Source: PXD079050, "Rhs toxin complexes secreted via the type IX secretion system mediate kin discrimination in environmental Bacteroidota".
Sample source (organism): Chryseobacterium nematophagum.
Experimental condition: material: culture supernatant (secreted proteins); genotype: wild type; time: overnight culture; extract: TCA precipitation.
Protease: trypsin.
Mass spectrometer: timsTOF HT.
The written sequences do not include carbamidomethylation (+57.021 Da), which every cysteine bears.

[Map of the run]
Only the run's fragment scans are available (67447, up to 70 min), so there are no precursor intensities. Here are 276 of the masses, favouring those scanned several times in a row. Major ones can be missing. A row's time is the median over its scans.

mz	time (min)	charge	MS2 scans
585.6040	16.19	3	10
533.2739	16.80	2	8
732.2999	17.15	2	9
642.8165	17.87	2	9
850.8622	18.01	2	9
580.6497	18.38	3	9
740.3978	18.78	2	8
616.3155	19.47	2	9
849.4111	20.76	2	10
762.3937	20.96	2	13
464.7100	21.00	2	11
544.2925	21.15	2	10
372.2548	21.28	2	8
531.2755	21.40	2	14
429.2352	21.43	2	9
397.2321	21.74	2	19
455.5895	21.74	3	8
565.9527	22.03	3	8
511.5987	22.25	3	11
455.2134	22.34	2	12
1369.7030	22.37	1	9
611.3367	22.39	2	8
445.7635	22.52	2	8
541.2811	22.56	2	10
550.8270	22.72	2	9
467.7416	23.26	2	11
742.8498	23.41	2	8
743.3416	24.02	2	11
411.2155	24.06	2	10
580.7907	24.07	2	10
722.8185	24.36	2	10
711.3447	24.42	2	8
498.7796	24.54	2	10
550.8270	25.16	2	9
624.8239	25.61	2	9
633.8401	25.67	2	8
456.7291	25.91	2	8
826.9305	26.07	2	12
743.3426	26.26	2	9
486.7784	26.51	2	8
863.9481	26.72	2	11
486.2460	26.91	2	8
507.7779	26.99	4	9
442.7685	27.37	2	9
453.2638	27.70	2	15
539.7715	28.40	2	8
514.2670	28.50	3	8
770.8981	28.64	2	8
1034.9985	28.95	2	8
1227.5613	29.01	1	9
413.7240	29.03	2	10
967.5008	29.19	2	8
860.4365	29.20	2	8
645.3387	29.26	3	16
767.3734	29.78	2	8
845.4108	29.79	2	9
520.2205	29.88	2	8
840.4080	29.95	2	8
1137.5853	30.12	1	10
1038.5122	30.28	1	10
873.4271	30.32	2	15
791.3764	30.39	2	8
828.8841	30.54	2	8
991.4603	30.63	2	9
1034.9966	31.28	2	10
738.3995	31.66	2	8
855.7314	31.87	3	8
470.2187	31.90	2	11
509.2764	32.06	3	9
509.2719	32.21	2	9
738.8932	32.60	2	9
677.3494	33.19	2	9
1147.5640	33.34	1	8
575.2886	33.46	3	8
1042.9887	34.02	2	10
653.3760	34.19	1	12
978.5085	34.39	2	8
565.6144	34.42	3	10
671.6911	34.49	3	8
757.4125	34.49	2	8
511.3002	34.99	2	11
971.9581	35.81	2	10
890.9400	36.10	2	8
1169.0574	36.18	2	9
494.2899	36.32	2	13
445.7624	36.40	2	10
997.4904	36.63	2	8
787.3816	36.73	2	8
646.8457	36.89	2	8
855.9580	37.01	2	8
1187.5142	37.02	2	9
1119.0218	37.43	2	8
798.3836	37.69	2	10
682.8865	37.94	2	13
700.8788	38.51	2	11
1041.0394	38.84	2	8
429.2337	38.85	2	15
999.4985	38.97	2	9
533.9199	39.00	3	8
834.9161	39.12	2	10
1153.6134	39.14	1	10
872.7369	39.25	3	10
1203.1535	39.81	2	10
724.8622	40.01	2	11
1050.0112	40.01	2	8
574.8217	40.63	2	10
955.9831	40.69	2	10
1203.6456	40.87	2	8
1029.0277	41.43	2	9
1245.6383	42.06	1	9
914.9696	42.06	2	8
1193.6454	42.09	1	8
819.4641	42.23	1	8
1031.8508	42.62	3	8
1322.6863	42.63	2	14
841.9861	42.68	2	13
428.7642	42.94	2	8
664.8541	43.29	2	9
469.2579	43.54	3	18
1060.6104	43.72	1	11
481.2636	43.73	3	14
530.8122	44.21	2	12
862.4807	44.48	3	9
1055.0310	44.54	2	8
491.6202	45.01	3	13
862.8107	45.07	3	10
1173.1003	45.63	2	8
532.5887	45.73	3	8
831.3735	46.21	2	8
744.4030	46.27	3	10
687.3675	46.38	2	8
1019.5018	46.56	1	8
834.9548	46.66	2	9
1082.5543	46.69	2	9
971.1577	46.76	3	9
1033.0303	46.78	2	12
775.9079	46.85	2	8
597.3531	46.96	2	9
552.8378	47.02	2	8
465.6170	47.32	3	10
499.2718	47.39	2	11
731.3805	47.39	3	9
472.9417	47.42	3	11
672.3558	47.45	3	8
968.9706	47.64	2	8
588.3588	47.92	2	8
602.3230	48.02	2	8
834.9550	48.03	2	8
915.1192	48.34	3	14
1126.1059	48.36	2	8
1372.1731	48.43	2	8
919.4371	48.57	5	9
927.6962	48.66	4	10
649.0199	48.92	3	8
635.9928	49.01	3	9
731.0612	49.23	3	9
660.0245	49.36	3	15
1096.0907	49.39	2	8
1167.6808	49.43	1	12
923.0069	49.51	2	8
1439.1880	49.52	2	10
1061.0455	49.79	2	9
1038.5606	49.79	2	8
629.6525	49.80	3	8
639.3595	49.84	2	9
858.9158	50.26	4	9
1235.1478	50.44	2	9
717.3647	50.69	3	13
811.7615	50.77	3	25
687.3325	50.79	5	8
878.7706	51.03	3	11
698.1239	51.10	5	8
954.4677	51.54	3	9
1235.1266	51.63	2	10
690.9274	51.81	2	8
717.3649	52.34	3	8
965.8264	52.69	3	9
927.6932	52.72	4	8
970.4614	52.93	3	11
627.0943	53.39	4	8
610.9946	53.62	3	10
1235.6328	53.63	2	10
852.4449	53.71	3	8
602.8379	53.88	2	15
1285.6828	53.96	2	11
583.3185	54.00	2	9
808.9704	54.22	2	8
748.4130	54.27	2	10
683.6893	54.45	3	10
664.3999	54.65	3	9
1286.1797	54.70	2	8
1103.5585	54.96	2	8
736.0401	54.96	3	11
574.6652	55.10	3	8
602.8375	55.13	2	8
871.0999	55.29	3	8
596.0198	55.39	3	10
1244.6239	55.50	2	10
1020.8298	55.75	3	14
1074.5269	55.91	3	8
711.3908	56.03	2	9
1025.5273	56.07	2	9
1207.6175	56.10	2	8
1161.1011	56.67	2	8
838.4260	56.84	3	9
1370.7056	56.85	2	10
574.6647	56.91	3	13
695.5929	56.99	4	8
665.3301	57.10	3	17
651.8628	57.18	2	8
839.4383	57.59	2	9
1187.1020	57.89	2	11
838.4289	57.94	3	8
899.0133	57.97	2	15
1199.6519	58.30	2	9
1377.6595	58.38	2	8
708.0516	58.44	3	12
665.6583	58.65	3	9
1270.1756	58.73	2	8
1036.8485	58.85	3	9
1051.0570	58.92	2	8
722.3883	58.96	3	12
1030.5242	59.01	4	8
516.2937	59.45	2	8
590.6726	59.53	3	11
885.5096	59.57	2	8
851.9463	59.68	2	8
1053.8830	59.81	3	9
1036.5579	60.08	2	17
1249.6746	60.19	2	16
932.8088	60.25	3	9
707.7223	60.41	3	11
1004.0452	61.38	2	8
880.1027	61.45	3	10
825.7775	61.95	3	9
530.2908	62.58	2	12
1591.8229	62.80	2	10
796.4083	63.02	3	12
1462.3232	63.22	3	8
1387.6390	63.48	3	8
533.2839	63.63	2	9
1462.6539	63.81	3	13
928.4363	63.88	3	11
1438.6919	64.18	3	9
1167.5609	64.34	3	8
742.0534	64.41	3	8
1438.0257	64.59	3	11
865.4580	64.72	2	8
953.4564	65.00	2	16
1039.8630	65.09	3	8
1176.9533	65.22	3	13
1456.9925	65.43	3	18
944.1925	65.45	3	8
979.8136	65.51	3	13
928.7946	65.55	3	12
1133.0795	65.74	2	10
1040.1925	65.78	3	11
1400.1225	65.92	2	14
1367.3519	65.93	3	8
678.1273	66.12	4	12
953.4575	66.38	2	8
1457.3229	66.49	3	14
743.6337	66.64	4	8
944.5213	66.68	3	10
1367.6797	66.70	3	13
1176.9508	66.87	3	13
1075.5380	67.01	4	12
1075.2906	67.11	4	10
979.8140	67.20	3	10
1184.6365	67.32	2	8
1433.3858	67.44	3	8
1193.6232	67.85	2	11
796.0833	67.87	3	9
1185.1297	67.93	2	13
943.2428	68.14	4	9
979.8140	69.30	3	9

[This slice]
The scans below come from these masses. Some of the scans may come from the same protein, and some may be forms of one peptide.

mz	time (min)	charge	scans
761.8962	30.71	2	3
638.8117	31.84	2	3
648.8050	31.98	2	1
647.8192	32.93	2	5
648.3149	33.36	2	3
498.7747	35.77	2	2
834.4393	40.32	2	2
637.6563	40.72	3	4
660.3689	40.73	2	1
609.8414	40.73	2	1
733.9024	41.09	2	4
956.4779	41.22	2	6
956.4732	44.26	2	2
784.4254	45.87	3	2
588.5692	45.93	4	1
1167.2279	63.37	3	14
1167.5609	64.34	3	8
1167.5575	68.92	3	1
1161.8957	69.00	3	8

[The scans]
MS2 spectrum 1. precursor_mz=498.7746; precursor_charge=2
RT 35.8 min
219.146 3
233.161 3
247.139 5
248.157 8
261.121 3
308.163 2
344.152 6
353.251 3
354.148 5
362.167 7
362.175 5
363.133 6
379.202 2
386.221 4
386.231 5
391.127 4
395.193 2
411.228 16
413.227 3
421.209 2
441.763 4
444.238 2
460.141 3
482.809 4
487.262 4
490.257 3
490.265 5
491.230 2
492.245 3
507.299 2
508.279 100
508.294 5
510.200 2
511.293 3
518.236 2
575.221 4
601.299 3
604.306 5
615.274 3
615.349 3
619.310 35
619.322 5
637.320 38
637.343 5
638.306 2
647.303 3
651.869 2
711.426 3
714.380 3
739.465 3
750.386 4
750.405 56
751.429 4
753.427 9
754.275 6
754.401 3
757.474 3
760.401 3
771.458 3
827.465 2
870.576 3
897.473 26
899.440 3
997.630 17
Rank 1: VFIEPYTK
Reliability: confident, 99%
From: T9SS C-terminal target domain-containing protein (D1632_11050, A0A3M7LD22)
Fragment annotation: 248.157 [y2+] | 411.228 [y3+] | 508.279 [y4+] | 637.320 [y5+] | 750.405 [y6+] | 897.473 [y7+] | 490.265 [y4-H2O+] | 619.310 [y5-H2O+] | 219.146 [a2+] | 490.257 [parent-NH3++] | 261.121 [internal-PY]

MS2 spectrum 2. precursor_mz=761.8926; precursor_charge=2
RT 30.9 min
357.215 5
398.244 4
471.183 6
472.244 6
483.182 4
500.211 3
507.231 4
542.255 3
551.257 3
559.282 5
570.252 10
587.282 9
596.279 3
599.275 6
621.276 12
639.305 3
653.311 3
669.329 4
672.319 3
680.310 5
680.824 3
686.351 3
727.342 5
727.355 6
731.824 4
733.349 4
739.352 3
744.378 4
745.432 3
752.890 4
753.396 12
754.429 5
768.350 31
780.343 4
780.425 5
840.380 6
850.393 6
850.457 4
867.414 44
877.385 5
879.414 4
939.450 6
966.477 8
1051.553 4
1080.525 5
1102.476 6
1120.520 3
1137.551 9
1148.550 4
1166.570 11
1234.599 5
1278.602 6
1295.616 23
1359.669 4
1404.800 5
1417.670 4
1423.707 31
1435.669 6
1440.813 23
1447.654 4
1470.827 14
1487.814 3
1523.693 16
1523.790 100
Rank 1: VKEN[+0.9840]SNFTAELAAK
Reliability: confident, 99%
From: T9SS C-terminal target domain-containing protein (D1632_11050, A0A3M7LD22)
Fragment annotation: 850.457 [y8+] | 1051.553 [y10+] | 1166.570 [y11+] | 1295.616 [y12+] | 1423.707 [y13+] | 357.215 [b3+] | 472.244 [b4+] | 559.282 [b5+] | 1234.599 [b11+] | 653.311 [b12++] | 1148.550 [y11-H2O+] | 1278.602 [y12-NH3+] | 639.305 [y12-H2O++] | 542.255 [b5-NH3+] | 1359.669 [b13-NH3+] | 752.890 [parent-H2O++]

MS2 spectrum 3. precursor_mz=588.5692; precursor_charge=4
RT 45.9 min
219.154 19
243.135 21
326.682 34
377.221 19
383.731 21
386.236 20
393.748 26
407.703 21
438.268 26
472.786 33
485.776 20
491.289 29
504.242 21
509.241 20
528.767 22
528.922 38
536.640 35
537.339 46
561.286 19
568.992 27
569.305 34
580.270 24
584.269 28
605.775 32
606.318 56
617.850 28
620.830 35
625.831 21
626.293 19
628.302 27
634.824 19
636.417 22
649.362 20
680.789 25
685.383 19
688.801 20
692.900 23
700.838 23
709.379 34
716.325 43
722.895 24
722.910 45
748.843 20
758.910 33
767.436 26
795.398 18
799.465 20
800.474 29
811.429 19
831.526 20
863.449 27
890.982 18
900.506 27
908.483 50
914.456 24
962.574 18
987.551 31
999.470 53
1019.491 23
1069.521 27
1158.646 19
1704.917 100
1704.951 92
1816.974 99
Rank 1: SAVFIEPYTKDLSTYVVYKK
Reliability: probable, 90%
From: T9SS C-terminal target domain-containing protein (D1632_11050, A0A3M7LD22)
Fragment annotation: 438.268 [y3+] | 537.339 [y4+] | 636.417 [y5+] | 799.465 [y6+] | 900.506 [y7+] | 987.551 [y8+] | 722.910 [y12++] | 1704.917 [y14+] | 908.483 [y15-H2O++]

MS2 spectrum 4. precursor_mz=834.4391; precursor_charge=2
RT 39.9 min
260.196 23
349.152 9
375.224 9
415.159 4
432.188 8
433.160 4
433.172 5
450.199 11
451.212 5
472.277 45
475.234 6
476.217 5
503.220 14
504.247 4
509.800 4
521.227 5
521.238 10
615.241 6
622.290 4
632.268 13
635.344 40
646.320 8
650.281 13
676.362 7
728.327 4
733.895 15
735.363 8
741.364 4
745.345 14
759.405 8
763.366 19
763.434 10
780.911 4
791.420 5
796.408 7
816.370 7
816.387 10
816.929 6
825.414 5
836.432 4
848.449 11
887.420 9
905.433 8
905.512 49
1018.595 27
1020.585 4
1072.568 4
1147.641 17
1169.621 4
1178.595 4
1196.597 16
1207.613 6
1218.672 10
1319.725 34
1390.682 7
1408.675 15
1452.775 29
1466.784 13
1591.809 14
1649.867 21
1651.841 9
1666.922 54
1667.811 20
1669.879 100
Rank 1: SNFTAELAAKYPDIK
Reliability: confident, 99%
From: T9SS C-terminal target domain-containing protein (D1632_11050, A0A3M7LD22)
Fragment annotation: 260.196 [y2+] | 375.224 [y3+] | 472.277 [y4+] | 635.344 [y5+] | 763.434 [y6+] | 905.512 [y8+] | 1018.595 [y9+] | 509.800 [y9++] | 1147.641 [y10+] | 1218.672 [y11+] | 1319.725 [y12+] | 1466.784 [y13+] | 733.895 [y13++] | 349.152 [b3+] | 450.199 [b4+] | 521.238 [b5+] | 650.281 [b6+] | 763.366 [b7+] | 905.433 [b9+] | 1196.597 [b11+] | 1408.675 [b13+] | 432.188 [b4-H2O+] | 433.172 [b4-NH3+] | 503.220 [b5-H2O+] | 632.268 [b6-H2O+] | 745.345 [b7-H2O+] | 816.387 [b8-H2O+] | 887.420 [b9-H2O+] | 1178.595 [b11-H2O+] | 1390.682 [b13-H2O+] | 735.363 [a7+] | 504.247 [internal-KYPD]

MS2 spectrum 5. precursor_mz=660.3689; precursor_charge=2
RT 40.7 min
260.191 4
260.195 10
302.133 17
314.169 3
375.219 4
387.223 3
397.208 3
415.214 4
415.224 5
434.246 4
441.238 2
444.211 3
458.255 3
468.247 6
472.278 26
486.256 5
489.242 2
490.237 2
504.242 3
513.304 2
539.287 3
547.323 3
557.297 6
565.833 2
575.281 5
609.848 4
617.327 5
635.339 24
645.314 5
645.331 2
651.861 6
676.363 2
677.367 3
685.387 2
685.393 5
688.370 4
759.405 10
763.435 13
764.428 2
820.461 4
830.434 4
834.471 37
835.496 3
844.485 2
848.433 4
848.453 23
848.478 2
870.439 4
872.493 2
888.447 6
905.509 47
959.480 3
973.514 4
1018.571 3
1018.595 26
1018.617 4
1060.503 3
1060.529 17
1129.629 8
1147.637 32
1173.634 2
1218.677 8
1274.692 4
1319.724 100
Relative to scan 4, the neutral mass is about 348.14 Da lighter. Shared peaks include that scan's y3+, y4+, y5+, y6+, y8+, y9+, y10+ and y11+. Moved by the same mass: scan 4's b6+ to 302.133 (b3+ here), b7+ to 415.214 (b4+ here), b9+ to 557.297 (b6+ here), b11+ to 848.453 (b8+ here), b13+ to 1060.529 (b10+ here).
Rank 1: TAELAAKYPDIK
Reliability: confident, 99%
From: T9SS C-terminal target domain-containing protein (D1632_11050, A0A3M7LD22)
Fragment annotation: 260.195 [y2+] | 375.219 [y3+] | 472.278 [y4+] | 635.339 [y5+] | 763.435 [y6+] | 834.471 [y7+] | 905.509 [y8+] | 1018.595 [y9+] | 1147.637 [y10+] | 1218.677 [y11+] | 609.848 [y11++] | 302.133 [b3+] | 415.214 [b4+] | 486.256 [b5+] | 557.297 [b6+] | 685.387 [b7+] | 848.453 [b8+] | 1060.529 [b10+] | 617.327 [y5-H2O+] | 1129.629 [y10-H2O+] | 397.208 [b4-H2O+] | 468.247 [b5-H2O+] | 539.287 [b6-H2O+] | 830.434 [b8-H2O+] | 387.223 [a4+] | 820.461 [a8+] | 1319.724 [parent+] | 314.169 [internal-AEL] | 504.242 [internal-KYPD]

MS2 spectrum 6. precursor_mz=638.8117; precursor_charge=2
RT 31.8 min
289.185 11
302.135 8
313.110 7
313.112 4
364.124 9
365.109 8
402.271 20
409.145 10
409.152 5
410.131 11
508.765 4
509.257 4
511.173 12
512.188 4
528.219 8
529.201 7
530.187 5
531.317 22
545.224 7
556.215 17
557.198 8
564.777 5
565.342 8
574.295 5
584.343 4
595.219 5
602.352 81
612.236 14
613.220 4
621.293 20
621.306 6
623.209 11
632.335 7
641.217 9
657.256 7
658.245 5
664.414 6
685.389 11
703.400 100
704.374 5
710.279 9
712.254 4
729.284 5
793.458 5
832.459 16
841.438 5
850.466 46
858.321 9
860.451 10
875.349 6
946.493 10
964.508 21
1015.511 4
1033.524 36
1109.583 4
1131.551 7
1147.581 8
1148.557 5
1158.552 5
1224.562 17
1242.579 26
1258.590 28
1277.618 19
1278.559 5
Rank 1: ENS[-18.0106]NFTAELAAK
Reliability: probable, 85%
From: T9SS C-terminal target domain-containing protein (D1632_11050, A0A3M7LD22)
Fragment annotation: 289.185 [y3+] | 402.271 [y4+] | 531.317 [y5+] | 602.352 [y6+] | 703.400 [y7+] | 850.466 [y8+] | 964.508 [y9+] | 1033.524 [y10+] | 1147.581 [y11+] | 574.295 [y11++] | 313.112 [b3+] | 875.349 [b8+] | 584.343 [y6-H2O+] | 685.389 [y7-H2O+] | 832.459 [y8-H2O+] | 946.493 [y9-H2O+] | 1015.511 [y10-H2O+] | 508.765 [y10-NH3++] | 409.145 [b4-H2O+] | 410.131 [b4-NH3+] | 556.215 [b5-H2O+] | 557.198 [b5-NH3+] | 657.256 [b6-H2O+] | 658.245 [b6-NH3+] | 729.284 [b7-NH3+] | 858.321 [b8-NH3+] | 302.135 [internal-TAE]

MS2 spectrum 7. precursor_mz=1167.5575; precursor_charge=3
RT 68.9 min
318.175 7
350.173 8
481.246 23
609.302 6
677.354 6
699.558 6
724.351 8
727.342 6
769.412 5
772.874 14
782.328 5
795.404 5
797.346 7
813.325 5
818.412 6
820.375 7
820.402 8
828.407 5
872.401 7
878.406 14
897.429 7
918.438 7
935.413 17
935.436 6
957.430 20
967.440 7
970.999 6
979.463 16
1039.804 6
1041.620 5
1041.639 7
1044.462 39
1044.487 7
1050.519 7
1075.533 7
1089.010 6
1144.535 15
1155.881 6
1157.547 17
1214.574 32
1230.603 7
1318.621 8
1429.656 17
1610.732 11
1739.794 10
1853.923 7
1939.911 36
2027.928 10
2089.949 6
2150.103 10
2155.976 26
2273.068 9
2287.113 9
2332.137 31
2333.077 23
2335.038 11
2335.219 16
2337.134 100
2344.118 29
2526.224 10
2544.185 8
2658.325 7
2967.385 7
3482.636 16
Rank 1: SYVGQGLDDPNSTIYFSISQLGLSSM[+15.9949]EIYGNK at M+1
Reliability: likely, 75%
Also possible: SYVGQGLDDPNSTIYFSISQ[+0.9840]LGLSSM[+15.9949]EIYGNK - unlikely, 10%
The extra dalton could be deamidation or an isotope peak.
From: T9SS C-terminal target domain-containing protein (D1632_11050, A0A3M7LD22)
Fragment annotation (top candidate): 318.175 [y3+] | 481.246 [y4+] | 957.430 [y8+] | 1044.462 [y9+] | 1157.547 [y10+] | 1214.574 [y11+] | 828.407 [y15++] | 350.173 [b3+] | 820.375 [b8+] | 935.413 [b9+] | 1610.732 [b15+] | 2337.134 [y21-NH3+] | 1429.656 [b14-H2O+] | 1739.794 [b16-H2O+] | 1939.911 [b18-H2O+] | 2027.928 [b19-NH3+] | 2155.976 [b20-NH3+] | 2526.224 [b24-NH3+]

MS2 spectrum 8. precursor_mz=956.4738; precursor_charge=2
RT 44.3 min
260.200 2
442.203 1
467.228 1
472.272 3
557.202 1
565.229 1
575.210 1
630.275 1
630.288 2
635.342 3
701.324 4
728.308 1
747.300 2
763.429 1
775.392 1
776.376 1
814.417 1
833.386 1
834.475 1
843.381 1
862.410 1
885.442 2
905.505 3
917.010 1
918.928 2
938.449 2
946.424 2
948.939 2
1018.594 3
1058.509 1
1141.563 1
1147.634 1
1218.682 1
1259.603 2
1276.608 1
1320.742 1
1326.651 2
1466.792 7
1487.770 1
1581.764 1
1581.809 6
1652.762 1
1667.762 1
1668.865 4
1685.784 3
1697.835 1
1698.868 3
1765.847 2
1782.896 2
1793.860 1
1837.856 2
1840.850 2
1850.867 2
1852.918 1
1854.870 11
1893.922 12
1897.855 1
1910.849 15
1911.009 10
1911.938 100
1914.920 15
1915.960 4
Relative to scan 4, this peptide measures about 244.07 Da heavier. The peaks in common include scan 4's y4+, y5+, y6+, y8+, y9+, y10+, y11+ and y13+. Shifted by that mass: that scan's b13+ to 1652.762 (b15+ here).
Rank 1: ENSN[+0.9840]FTAELAAKYPDIK
Reliability: probable, 95%
From: T9SS C-terminal target domain-containing protein (D1632_11050, A0A3M7LD22)
Fragment annotation: 260.200 [y2+] | 472.272 [y4+] | 635.342 [y5+] | 763.429 [y6+] | 834.475 [y7+] | 905.505 [y8+] | 1018.594 [y9+] | 1147.634 [y10+] | 1218.682 [y11+] | 1466.792 [y13+] | 1581.809 [y14+] | 1668.865 [y15+] | 1782.896 [y16+] | 1652.762 [b15+] | 1765.847 [b16+] | 575.210 [b5-H2O+] | 747.300 [b7-H2O+] | 1259.603 [b12-H2O+] | 630.288 [b12-H2O++] | 1911.938 [parent+]

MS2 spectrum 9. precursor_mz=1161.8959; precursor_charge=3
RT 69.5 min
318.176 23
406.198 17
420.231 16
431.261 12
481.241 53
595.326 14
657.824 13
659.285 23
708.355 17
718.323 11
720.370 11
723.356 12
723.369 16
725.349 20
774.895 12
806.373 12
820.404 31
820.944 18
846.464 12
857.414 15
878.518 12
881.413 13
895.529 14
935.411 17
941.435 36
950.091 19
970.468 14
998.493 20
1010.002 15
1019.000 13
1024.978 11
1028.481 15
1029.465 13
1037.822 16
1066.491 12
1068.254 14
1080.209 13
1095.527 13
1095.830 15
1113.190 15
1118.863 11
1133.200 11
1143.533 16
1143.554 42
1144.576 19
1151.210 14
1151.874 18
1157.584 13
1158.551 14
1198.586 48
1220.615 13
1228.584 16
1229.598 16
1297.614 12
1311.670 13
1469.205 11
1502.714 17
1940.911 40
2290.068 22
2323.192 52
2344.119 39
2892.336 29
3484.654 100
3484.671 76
Rank 1: SYVGQGLDDPNSTIYFSISQLGLSSMEIYGNK
Reliability: probable, 90%
From: T9SS C-terminal target domain-containing protein (D1632_11050, A0A3M7LD22)
Fragment annotation: 318.176 [y3+] | 481.241 [y4+] | 723.369 [y6+] | 941.435 [y8+] | 1028.481 [y9+] | 1198.586 [y11+] | 1311.670 [y12+] | 720.370 [y13++] | 1019.000 [y18++] | 935.411 [b9+] | 1010.002 [y18-H2O++] | 1940.911 [b18-NH3+] | 406.198 [internal-EIY]

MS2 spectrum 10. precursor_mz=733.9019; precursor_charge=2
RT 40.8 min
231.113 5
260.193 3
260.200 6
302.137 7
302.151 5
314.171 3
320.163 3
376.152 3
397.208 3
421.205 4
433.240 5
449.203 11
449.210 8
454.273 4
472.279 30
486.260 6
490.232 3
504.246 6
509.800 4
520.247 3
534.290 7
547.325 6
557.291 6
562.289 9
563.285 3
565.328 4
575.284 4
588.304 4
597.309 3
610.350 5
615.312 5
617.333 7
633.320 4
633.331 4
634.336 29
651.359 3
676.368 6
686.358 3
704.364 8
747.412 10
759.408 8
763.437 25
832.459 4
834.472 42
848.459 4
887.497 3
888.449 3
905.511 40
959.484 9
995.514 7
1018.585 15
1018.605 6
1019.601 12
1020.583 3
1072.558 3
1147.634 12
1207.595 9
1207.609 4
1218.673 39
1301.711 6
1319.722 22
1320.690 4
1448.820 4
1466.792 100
Compared with scan 5, the neutral mass is about 147.07 Da heavier. The peaks in common include that scan's y2+, y4+, y6+, y7+, y8+, y9+, y10+ and y11+. Moved by the same mass: that scan's b3+ to 449.203 (b4+ here), b4+ to 562.289 (b5+ here), b5+ to 633.320 (b6+ here), b6+ to 704.364 (b7+ here), b7+ to 832.459 (b8+ here).
Rank 1: FTAELAAKYPDIK
Reliability: confident, 99%
From: T9SS C-terminal target domain-containing protein (D1632_11050, A0A3M7LD22)
Fragment annotation: 260.200 [y2+] | 472.279 [y4+] | 763.437 [y6+] | 834.472 [y7+] | 905.511 [y8+] | 1018.585 [y9+] | 509.800 [y9++] | 1147.634 [y10+] | 1218.673 [y11+] | 1319.722 [y12+] | 320.163 [b3+] | 449.203 [b4+] | 562.289 [b5+] | 633.320 [b6+] | 704.364 [b7+] | 832.459 [b8+] | 995.514 [b9+] | 1207.595 [b11+] | 1320.690 [b12+] | 454.273 [y4-H2O+] | 617.333 [y5-H2O+] | 887.497 [y8-H2O+] | 1301.711 [y12-H2O+] | 651.359 [y12-H2O++] | 231.113 [b2-H2O+] | 302.151 [b3-H2O+] | 615.312 [b6-H2O+] | 686.358 [b7-H2O+] | 534.290 [a5+] | 676.368 [a7+] | 1466.792 [parent+] | 302.137 [internal-TAE] | 314.171 [internal-AEL] | 376.152 [internal-YPD] | 504.246 [internal-KYPD]

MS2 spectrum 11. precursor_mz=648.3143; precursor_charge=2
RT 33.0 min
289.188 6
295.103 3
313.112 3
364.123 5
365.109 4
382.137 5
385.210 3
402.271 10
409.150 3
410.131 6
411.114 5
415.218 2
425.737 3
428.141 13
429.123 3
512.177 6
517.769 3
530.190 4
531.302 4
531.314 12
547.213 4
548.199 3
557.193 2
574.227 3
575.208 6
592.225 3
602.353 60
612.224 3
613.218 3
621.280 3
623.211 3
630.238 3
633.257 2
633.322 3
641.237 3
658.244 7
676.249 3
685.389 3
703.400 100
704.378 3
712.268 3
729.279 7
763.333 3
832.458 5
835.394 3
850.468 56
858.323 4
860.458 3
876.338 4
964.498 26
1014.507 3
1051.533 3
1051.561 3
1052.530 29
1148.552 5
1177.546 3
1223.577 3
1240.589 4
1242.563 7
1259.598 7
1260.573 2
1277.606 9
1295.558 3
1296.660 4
Rank 1: EN[+0.9840]SNFTAELAAK
Reliability: possible, 45%
Also possible: ENSN[+0.9840]FTAELAAK - possible, 40%
These differ only in where the modification sits.
From: T9SS C-terminal target domain-containing protein (D1632_11050, A0A3M7LD22)
Fragment annotation (top candidate): 289.188 [y3+] | 402.271 [y4+] | 531.314 [y5+] | 602.353 [y6+] | 703.400 [y7+] | 850.468 [y8+] | 425.737 [y8++] | 1051.533 [y10+] | 685.389 [y7-H2O+] | 832.458 [y8-H2O+] | 1148.552 [y11-H2O+] | 428.141 [b4-H2O+] | 429.123 [b4-NH3+] | 575.208 [b5-H2O+] | 676.249 [b6-H2O+] | 876.338 [b8-H2O+] | 385.210 [internal-AELA] | 415.218 [internal-TAEL]

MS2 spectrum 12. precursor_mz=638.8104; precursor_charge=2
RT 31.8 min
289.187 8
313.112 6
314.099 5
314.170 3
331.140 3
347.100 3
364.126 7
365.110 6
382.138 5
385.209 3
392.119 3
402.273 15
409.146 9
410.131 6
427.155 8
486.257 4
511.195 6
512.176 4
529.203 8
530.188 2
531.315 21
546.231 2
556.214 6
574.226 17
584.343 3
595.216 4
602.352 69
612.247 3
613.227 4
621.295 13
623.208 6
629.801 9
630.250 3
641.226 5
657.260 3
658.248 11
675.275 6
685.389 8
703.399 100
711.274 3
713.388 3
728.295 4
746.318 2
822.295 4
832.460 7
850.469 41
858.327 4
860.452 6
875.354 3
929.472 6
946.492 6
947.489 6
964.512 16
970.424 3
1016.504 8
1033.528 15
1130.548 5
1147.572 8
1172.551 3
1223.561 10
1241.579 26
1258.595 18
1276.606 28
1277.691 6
The same precursor as scan 6 and at about the same time. Shared peaks include scan 6's y4+, y5+, y6+, y7+, y8+, y9+, y10+ and y11+.
Rank 1: ENS[-18.0106]NFTAELAAK
Reliability: probable, 90%
From: T9SS C-terminal target domain-containing protein (D1632_11050, A0A3M7LD22)
Fragment annotation: 289.187 [y3+] | 402.273 [y4+] | 531.315 [y5+] | 602.352 [y6+] | 703.399 [y7+] | 850.469 [y8+] | 964.512 [y9+] | 1033.528 [y10+] | 1147.572 [y11+] | 313.112 [b3+] | 427.155 [b4+] | 574.226 [b5+] | 675.275 [b6+] | 746.318 [b7+] | 875.354 [b8+] | 584.343 [y6-H2O+] | 685.389 [y7-H2O+] | 832.460 [y8-H2O+] | 946.492 [y9-H2O+] | 947.489 [y9-NH3+] | 1016.504 [y10-NH3+] | 1130.548 [y11-NH3+] | 409.146 [b4-H2O+] | 410.131 [b4-NH3+] | 556.214 [b5-H2O+] | 657.260 [b6-H2O+] | 658.248 [b6-NH3+] | 728.295 [b7-H2O+] | 858.327 [b8-NH3+] | 970.424 [b9-H2O+] | 546.231 [a5+] | 314.170 [internal-AEL] | 331.140 [internal-S[-18.0106]NF] | 385.209 [internal-AELA]

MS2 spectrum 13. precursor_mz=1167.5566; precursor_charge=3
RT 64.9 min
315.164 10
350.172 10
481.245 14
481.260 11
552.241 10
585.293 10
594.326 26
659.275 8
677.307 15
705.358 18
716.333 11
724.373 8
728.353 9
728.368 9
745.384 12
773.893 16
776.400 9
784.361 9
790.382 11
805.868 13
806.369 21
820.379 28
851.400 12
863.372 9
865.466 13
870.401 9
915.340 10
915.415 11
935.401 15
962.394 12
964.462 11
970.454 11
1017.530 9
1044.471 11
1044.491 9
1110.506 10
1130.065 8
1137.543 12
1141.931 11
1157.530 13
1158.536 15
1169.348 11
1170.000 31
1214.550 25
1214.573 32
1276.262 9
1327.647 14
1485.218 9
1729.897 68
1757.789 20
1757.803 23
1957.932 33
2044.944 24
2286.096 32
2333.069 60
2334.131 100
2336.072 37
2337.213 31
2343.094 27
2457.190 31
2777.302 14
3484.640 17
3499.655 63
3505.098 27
Rank 1: SYVGQGLDDPNSTIYFSISQLGLSSM[+15.9949]EIYGNK at M+1
Reliability: likely, 80%
Also possible: SYVGQGLDDPNSTIYFSISQ[+0.9840]LGLSSM[+15.9949]EIYGNK - unlikely, 5%
The extra dalton could be deamidation or an isotope peak.
From: T9SS C-terminal target domain-containing protein (D1632_11050, A0A3M7LD22)
Fragment annotation (top candidate): 481.245 [y4+] | 594.326 [y5+] | 870.401 [y7+] | 1044.471 [y9+] | 1157.530 [y10+] | 1214.573 [y11+] | 1327.647 [y12+] | 728.368 [y13++] | 350.172 [b3+] | 705.358 [b7+] | 820.379 [b8+] | 935.401 [b9+] | 1757.803 [b16+] | 1957.932 [b18+] | 2044.944 [b19+] | 2286.096 [b21+] | 2343.094 [b22+] | 2777.302 [b26+] | 3499.655 [parent+] | 1158.536 [y10+ isotope]

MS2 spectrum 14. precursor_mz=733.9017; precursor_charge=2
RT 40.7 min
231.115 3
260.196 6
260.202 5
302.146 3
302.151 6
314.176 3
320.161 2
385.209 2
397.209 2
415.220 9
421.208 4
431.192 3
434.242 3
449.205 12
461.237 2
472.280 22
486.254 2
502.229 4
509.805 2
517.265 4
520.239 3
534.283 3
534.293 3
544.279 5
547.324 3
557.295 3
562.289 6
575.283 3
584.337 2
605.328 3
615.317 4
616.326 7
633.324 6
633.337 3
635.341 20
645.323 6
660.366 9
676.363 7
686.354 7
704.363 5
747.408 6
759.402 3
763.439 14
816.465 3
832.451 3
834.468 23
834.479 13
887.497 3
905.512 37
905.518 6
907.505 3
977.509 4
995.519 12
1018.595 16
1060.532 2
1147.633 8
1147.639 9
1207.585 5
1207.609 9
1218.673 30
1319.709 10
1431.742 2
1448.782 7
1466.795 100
Same precursor as scan 10 and at about the same time. The peaks in common include that scan's y6+, y7+, y8+, y9+, y9++, y10+, y11+ and y12+.
Rank 1: FTAELAAKYPDIK
Reliability: confident, 99%
From: T9SS C-terminal target domain-containing protein (D1632_11050, A0A3M7LD22)
Fragment annotation: 260.196 [y2+] | 472.280 [y4+] | 635.341 [y5+] | 763.439 [y6+] | 834.468 [y7+] | 905.512 [y8+] | 1018.595 [y9+] | 509.805 [y9++] | 1147.633 [y10+] | 1218.673 [y11+] | 1319.709 [y12+] | 660.366 [y12++] | 320.161 [b3+] | 449.205 [b4+] | 562.289 [b5+] | 633.324 [b6+] | 704.363 [b7+] | 832.451 [b8+] | 995.519 [b9+] | 1207.609 [b11+] | 816.465 [y7-H2O+] | 887.497 [y8-H2O+] | 231.115 [b2-H2O+] | 302.151 [b3-H2O+] | 431.192 [b4-H2O+] | 544.279 [b5-H2O+] | 615.317 [b6-H2O+] | 686.354 [b7-H2O+] | 977.509 [b9-H2O+] | 421.208 [a4+] | 534.293 [a5+] | 605.328 [a6+] | 676.363 [a7+] | 1466.795 [parent+] | 385.209 [internal-AELA] | 415.220 [internal-TAEL] | 434.242 [internal-AAKY]

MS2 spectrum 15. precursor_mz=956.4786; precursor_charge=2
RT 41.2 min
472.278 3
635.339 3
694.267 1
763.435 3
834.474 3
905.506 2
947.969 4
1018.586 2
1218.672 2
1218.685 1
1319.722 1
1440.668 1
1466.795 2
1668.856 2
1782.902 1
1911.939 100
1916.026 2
The same precursor as scan 8, but 3 min earlier. Shared peaks include scan 8's y6+, y7+, y8+, y9+, y11+, y13+, y15+ and y16+.
Rank 1: ENSN[+0.9840]FTAELAAKYPDIK
Reliability: likely, 80%
Also possible: EN[+0.9840]SNFTAELAAKYPDIK - unlikely, 15%
These differ only in where the modification sits.
From: T9SS C-terminal target domain-containing protein (D1632_11050, A0A3M7LD22)
Fragment annotation (top candidate): 472.278 [y4+] | 635.339 [y5+] | 763.435 [y6+] | 834.474 [y7+] | 905.506 [y8+] | 1018.586 [y9+] | 1218.672 [y11+] | 1319.722 [y12+] | 1466.795 [y13+] | 1668.856 [y15+] | 1782.902 [y16+] | 694.267 [b6+] | 1440.668 [b13+] | 947.969 [parent-NH3++] | 1911.939 [parent+]

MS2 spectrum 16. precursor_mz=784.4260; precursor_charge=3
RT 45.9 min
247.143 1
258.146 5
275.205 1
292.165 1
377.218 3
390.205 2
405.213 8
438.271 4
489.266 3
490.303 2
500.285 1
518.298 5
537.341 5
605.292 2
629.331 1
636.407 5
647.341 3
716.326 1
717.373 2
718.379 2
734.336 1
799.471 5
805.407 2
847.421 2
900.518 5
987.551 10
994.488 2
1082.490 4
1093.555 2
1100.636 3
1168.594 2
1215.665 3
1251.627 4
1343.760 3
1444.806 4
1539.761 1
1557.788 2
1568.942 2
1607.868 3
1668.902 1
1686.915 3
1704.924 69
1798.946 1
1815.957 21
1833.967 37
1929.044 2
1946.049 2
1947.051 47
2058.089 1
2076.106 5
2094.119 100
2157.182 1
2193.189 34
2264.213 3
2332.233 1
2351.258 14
Same neutral mass as scan 3, at another charge and at about the same time. The peaks in common include scan 3's y3+, y4+, y5+, y6+, y7+, y8+ and y14+.
Rank 1: SAVFIEPYTKDLSTYVVYKK
Reliability: confident, 99%
From: T9SS C-terminal target domain-containing protein (D1632_11050, A0A3M7LD22)
Fragment annotation: 275.205 [y2+] | 438.271 [y3+] | 537.341 [y4+] | 636.407 [y5+] | 799.471 [y6+] | 900.518 [y7+] | 987.551 [y8+] | 1100.636 [y9+] | 1215.665 [y10+] | 1343.760 [y11+] | 1444.806 [y12+] | 1607.868 [y13+] | 1704.924 [y14+] | 1833.967 [y15+] | 1947.051 [y16+] | 2094.119 [y17+] | 2193.189 [y18+] | 2264.213 [y19+] | 258.146 [b3+] | 405.213 [b4+] | 518.298 [b5+] | 647.341 [b6+] | 1251.627 [b11+] | 1686.915 [y14-H2O+] | 1815.957 [y15-H2O+] | 1929.044 [y16-H2O+] | 2076.106 [y17-H2O+] | 500.285 [b5-H2O+] | 629.331 [b6-H2O+] | 717.373 [b13-H2O++] | 377.218 [a4+] | 490.303 [a5+] | 2351.258 [parent+] | 247.143 [internal-VF] | 292.165 [internal-YK] | 390.205 [internal-FIE] | 605.292 [internal-PYTKD] | 718.379 [internal-PYTKDL]

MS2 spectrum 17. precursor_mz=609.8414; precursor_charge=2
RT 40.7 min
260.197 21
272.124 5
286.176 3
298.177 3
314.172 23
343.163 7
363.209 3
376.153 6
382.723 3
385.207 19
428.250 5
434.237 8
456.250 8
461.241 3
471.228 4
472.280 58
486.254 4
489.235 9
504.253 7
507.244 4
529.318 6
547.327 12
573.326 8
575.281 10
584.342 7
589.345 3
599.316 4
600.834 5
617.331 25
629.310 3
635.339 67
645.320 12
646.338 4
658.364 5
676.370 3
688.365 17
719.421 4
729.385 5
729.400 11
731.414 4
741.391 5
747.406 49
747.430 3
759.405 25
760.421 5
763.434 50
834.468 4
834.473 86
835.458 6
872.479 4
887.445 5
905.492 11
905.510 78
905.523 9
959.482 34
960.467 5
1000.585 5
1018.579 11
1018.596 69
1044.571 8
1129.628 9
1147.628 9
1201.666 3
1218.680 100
Against scan 5, this peptide measures about 101.06 Da lighter. The peaks in common include that scan's y2+, y4+, y5+, y6+, y7+, y8+, y9+ and y10+. Shifted by that mass: that scan's b5+ to 385.207 (b4+ here), b6+ to 456.250 (b5+ here), b7+ to 584.342 (b6+ here), b8+ to 747.406 (b7+ here), b10+ to 959.482 (b9+ here).
Rank 1: AELAAKYPDIK
Reliability: confident, 99%
From: T9SS C-terminal target domain-containing protein (D1632_11050, A0A3M7LD22)
Fragment annotation: 260.197 [y2+] | 472.280 [y4+] | 635.339 [y5+] | 763.434 [y6+] | 834.473 [y7+] | 905.510 [y8+] | 1018.596 [y9+] | 1147.628 [y10+] | 314.172 [b3+] | 385.207 [b4+] | 456.250 [b5+] | 584.342 [b6+] | 747.406 [b7+] | 959.482 [b9+] | 617.331 [y5-H2O+] | 1000.585 [y9-H2O+] | 1129.628 [y10-H2O+] | 729.400 [b7-H2O+] | 286.176 [a3+] | 428.250 [a5+] | 600.834 [parent-H2O++] | 1218.680 [parent+] | 376.153 [internal-YPD] | 434.237 [internal-AAKY] | 489.235 [internal-YPDI]

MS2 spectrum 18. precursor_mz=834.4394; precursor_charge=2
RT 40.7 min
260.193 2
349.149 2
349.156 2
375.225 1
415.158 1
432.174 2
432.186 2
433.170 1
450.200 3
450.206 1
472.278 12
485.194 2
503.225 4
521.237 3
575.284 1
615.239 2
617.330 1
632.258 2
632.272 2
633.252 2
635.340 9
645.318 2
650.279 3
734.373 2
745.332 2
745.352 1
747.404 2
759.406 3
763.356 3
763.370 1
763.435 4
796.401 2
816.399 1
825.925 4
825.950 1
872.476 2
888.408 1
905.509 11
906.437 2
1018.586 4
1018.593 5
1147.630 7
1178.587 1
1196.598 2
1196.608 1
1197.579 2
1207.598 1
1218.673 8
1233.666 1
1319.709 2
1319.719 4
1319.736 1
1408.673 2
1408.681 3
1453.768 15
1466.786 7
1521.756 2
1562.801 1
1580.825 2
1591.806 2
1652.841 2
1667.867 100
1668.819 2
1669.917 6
Same precursor as scan 4. Shared peaks include scan 4's y5+, y6+, y8+, y9+, y10+, y11+, y12+ and y13+.
Rank 1: SNFTAELAAKYPDIK
Reliability: confident, 99%
From: T9SS C-terminal target domain-containing protein (D1632_11050, A0A3M7LD22)
Fragment annotation: 260.193 [y2+] | 375.225 [y3+] | 472.278 [y4+] | 635.340 [y5+] | 763.435 [y6+] | 905.509 [y8+] | 1018.593 [y9+] | 1147.630 [y10+] | 1218.673 [y11+] | 1319.719 [y12+] | 1466.786 [y13+] | 1580.825 [y14+] | 349.149 [b3+] | 450.200 [b4+] | 521.237 [b5+] | 650.279 [b6+] | 763.356 [b7+] | 1196.598 [b11+] | 1408.673 [b13+] | 1521.756 [b14+] | 617.330 [y5-H2O+] | 1562.801 [y14-H2O+] | 432.186 [b4-H2O+] | 433.170 [b4-NH3+] | 503.225 [b5-H2O+] | 632.272 [b6-H2O+] | 633.252 [b6-NH3+] | 745.352 [b7-H2O+] | 816.399 [b8-H2O+] | 888.408 [b9-NH3+] | 1178.587 [b11-H2O+] | 825.925 [parent-NH3++] | 1667.867 [parent+]

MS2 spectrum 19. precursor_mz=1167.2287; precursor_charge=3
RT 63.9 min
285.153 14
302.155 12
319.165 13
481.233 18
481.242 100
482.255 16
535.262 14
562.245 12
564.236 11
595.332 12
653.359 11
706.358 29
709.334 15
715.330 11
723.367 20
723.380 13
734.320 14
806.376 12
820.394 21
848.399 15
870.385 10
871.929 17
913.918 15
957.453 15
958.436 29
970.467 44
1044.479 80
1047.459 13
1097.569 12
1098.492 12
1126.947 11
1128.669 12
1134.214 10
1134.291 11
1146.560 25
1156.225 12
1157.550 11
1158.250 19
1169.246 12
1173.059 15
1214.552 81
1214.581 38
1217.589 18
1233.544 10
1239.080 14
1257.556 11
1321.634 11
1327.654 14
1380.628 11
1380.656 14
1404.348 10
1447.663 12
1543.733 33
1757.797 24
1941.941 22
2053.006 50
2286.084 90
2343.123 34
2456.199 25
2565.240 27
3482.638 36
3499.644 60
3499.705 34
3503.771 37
Relative to scan 9, the neutral mass is about 16.00 Da heavier. Shared peaks include scan 9's y4+ and y6+. Shifted by that mass: scan 9's y8+ to 957.453, y9+ to 1044.479, y11+ to 1214.581, y12+ to 1327.654.
Rank 1: SYVGQGLDDPNSTIYFSISQLGLSSM[+15.9949]EIYGNK
Reliability: probable, 90%
From: T9SS C-terminal target domain-containing protein (D1632_11050, A0A3M7LD22)
Fragment annotation: 481.242 [y4+] | 723.367 [y6+] | 957.453 [y8+] | 1044.479 [y9+] | 1157.550 [y10+] | 1214.581 [y11+] | 1327.654 [y12+] | 871.929 [y16++] | 2053.006 [y18+] | 2565.240 [y23+] | 535.262 [b5+] | 820.394 [b8+] | 1233.544 [b12+] | 1447.663 [b14+] | 1757.797 [b16+] | 2286.084 [b21+] | 2343.123 [b22+] | 2456.199 [b23+] | 3499.644 [parent+]

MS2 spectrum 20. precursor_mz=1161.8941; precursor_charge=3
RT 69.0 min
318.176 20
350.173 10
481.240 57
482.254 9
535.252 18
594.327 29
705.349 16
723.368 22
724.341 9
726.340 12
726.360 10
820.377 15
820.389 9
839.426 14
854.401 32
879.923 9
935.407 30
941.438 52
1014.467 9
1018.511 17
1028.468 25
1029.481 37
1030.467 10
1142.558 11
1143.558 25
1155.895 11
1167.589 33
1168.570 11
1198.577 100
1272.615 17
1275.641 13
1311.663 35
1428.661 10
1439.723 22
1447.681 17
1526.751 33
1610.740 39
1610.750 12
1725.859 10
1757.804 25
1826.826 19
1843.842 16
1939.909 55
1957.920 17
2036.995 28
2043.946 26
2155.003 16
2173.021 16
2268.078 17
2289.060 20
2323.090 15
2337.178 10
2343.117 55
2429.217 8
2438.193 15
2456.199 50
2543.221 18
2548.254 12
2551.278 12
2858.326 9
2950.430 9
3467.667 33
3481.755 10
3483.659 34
Same precursor as scan 9. Shared peaks include that scan's b9+, y3+, y4+, y6+, y8+, y9+, y11+ and y12+.
Rank 1: SYVGQGLDDPNSTIYFSISQLGLSSMEIYGNK
Reliability: confident, 99%
From: T9SS C-terminal target domain-containing protein (D1632_11050, A0A3M7LD22)
Fragment annotation: 318.176 [y3+] | 481.240 [y4+] | 594.327 [y5+] | 723.368 [y6+] | 854.401 [y7+] | 941.438 [y8+] | 1028.468 [y9+] | 1198.577 [y11+] | 1311.663 [y12+] | 1439.723 [y13+] | 1526.751 [y14+] | 2036.995 [y18+] | 350.173 [b3+] | 535.252 [b5+] | 705.349 [b7+] | 820.389 [b8+] | 935.407 [b9+] | 1447.681 [b14+] | 1610.740 [b15+] | 1757.804 [b16+] | 1957.920 [b18+] | 2173.021 [b20+] | 2343.117 [b22+] | 2456.199 [b23+] | 2543.221 [b24+] | 1014.467 [b10-H2O+] | 1826.826 [b17-H2O+] | 1939.909 [b18-H2O+] | 2155.003 [b20-H2O+] | 2268.078 [b21-H2O+] | 2438.193 [b23-H2O+] | 1155.895 [parent-H2O+++] | 3483.659 [parent+]

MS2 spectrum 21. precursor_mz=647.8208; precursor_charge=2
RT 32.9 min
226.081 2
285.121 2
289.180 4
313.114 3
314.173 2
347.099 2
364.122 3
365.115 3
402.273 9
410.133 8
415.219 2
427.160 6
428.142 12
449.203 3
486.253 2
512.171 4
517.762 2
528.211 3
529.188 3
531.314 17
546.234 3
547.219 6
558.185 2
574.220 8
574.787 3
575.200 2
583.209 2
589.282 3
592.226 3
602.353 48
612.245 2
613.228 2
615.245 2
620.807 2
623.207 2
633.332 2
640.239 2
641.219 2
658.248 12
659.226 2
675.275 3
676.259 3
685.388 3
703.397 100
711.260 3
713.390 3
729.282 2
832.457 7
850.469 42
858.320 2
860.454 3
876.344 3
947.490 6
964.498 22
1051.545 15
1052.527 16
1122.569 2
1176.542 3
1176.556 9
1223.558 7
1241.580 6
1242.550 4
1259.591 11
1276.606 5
Against scan 6, the neutral mass is about 18.02 Da heavier. The peaks in common include that scan's y4+, y5+, y6+, y7+, y8+ and y9+. Moved by the same mass: that scan's y10+ to 1051.545.
Rank 1: ENSNFTAELAAK
Reliability: confident, 99%
From: T9SS C-terminal target domain-containing protein (D1632_11050, A0A3M7LD22)
Fragment annotation: 402.273 [y4+] | 531.314 [y5+] | 602.353 [y6+] | 703.397 [y7+] | 850.469 [y8+] | 964.498 [y9+] | 1051.545 [y10+] | 685.388 [y7-H2O+] | 832.457 [y8-H2O+] | 947.490 [y9-NH3+] | 517.762 [y10-NH3++] | 574.787 [y11-NH3++] | 226.081 [b2-H2O+] | 313.114 [b3-H2O+] | 427.160 [b4-H2O+] | 428.142 [b4-NH3+] | 574.220 [b5-H2O+] | 675.275 [b6-H2O+] | 676.259 [b6-NH3+] | 876.344 [b8-NH3+] | 314.173 [internal-AEL] | 415.219 [internal-TAEL] | 449.203 [internal-FTAE]

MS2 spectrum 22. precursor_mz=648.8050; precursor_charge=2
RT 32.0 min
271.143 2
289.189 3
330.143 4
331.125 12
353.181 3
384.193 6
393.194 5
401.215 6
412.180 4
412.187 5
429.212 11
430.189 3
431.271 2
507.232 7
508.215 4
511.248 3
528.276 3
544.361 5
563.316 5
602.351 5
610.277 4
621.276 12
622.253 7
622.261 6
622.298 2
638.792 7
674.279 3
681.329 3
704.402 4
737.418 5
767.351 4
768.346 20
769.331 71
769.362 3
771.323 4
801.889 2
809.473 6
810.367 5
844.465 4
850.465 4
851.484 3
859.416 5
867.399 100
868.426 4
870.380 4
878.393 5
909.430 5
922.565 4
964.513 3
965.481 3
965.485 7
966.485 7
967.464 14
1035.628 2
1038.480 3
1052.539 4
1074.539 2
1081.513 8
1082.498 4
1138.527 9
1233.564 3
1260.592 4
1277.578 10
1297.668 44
Rank 1: EN[+0.9840]SN[+0.9840]FTAELAAK
Reliability: unlikely, 35%
Also possible: ENSN[+0.9840]FTAELAAK at M+1 - unlikely, 15%
The extra dalton could be deamidation or an isotope peak.
From: T9SS C-terminal target domain-containing protein (D1632_11050, A0A3M7LD22), if the peptide is right
Fragment annotation (top candidate): 289.189 [y3+] | 602.351 [y6+] | 850.465 [y8+] | 965.485 [y9+] | 1052.539 [y10+] | 966.485 [y9+ isotope]

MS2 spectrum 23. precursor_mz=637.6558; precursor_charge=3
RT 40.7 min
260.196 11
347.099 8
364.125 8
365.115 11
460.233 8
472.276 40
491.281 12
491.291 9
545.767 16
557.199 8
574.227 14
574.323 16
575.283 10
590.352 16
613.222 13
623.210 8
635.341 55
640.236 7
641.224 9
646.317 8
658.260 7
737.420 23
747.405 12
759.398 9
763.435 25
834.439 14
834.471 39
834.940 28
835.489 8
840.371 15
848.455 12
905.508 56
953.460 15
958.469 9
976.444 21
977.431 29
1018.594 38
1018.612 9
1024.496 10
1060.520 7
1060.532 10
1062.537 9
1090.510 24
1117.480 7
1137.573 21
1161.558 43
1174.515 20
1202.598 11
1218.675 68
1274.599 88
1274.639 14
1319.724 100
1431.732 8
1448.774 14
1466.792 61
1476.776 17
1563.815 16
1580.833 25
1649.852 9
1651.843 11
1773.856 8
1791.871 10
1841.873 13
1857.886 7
Compared with scan 8, the neutral mass is about 0.99 Da lighter. Recurring here: that scan's y4+, y5+, y6+, y7+, y8+, y9+, y11+ and y13+. Moved by the same mass: that scan's y14+ to 1580.833.
Rank 1: ENSNFTAELAAKYPDIK
Reliability: confident, 99%
From: T9SS C-terminal target domain-containing protein (D1632_11050, A0A3M7LD22)
Fragment annotation: 260.196 [y2+] | 472.276 [y4+] | 635.341 [y5+] | 763.435 [y6+] | 834.471 [y7+] | 905.508 [y8+] | 1018.594 [y9+] | 574.323 [y10++] | 1218.675 [y11+] | 1319.724 [y12+] | 1466.792 [y13+] | 1580.833 [y14+] | 834.439 [y15++] | 1448.774 [y13-H2O+] | 1563.815 [y14-NH3+] | 1649.852 [y15-H2O+] | 574.227 [b5-H2O+] | 834.940 [y15++ isotope]

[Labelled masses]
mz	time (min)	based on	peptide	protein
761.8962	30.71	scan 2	VKEN[+0.9840]SNFTAELAAK	T9SS C-terminal target domain-containing protein (A0A3M7LD22)
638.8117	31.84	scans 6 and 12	ENS[-18.0106]NFTAELAAK	T9SS C-terminal target domain-containing protein (A0A3M7LD22)
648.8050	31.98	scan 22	EN[+0.9840]SN[+0.9840]FTAELAAK (only a guess)	T9SS C-terminal target domain-containing protein (A0A3M7LD22), if the peptide is right
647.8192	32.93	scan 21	ENSNFTAELAAK	T9SS C-terminal target domain-containing protein (A0A3M7LD22)
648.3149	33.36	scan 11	EN[+0.9840]SNFTAELAAK (site uncertain)	T9SS C-terminal target domain-containing protein (A0A3M7LD22)
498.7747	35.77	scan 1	VFIEPYTK	T9SS C-terminal target domain-containing protein (A0A3M7LD22)
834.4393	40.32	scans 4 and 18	SNFTAELAAKYPDIK	T9SS C-terminal target domain-containing protein (A0A3M7LD22)
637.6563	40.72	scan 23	ENSNFTAELAAKYPDIK	T9SS C-terminal target domain-containing protein (A0A3M7LD22)
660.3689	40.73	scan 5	TAELAAKYPDIK	T9SS C-terminal target domain-containing protein (A0A3M7LD22)
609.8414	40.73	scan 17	AELAAKYPDIK	T9SS C-terminal target domain-containing protein (A0A3M7LD22)
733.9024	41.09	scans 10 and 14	FTAELAAKYPDIK	T9SS C-terminal target domain-containing protein (A0A3M7LD22)
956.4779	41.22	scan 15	ENSN[+0.9840]FTAELAAKYPDIK (site uncertain)	T9SS C-terminal target domain-containing protein (A0A3M7LD22)
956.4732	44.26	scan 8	ENSN[+0.9840]FTAELAAKYPDIK	T9SS C-terminal target domain-containing protein (A0A3M7LD22)
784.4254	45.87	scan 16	SAVFIEPYTKDLSTYVVYKK	T9SS C-terminal target domain-containing protein (A0A3M7LD22)
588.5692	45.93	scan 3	SAVFIEPYTKDLSTYVVYKK	T9SS C-terminal target domain-containing protein (A0A3M7LD22)
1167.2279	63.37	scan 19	SYVGQGLDDPNSTIYFSISQLGLSSM[+15.9949]EIYGNK	T9SS C-terminal target domain-containing protein (A0A3M7LD22)
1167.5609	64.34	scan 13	SYVGQGLDDPNSTIYFSISQLGLSSM[+15.9949]EIYGNK at M+1 (uncertain)	T9SS C-terminal target domain-containing protein (A0A3M7LD22)
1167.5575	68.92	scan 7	SYVGQGLDDPNSTIYFSISQLGLSSM[+15.9949]EIYGNK at M+1 (uncertain)	T9SS C-terminal target domain-containing protein (A0A3M7LD22)
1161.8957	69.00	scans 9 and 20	SYVGQGLDDPNSTIYFSISQLGLSSMEIYGNK	T9SS C-terminal target domain-containing protein (A0A3M7LD22)

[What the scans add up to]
- Scans 1, 2, 3, 4, 5, 6, 7, 8, 9, 10, 11, 12, 13, 14, 15, 16, 17, 18, 19, 20, 21 and 23: 10 peptides of T9SS C-terminal target domain-containing protein (D1632_11050, A0A3M7LD22). These scans cover residues 91-161 of its 975 residues. Scan 22 may belong here too.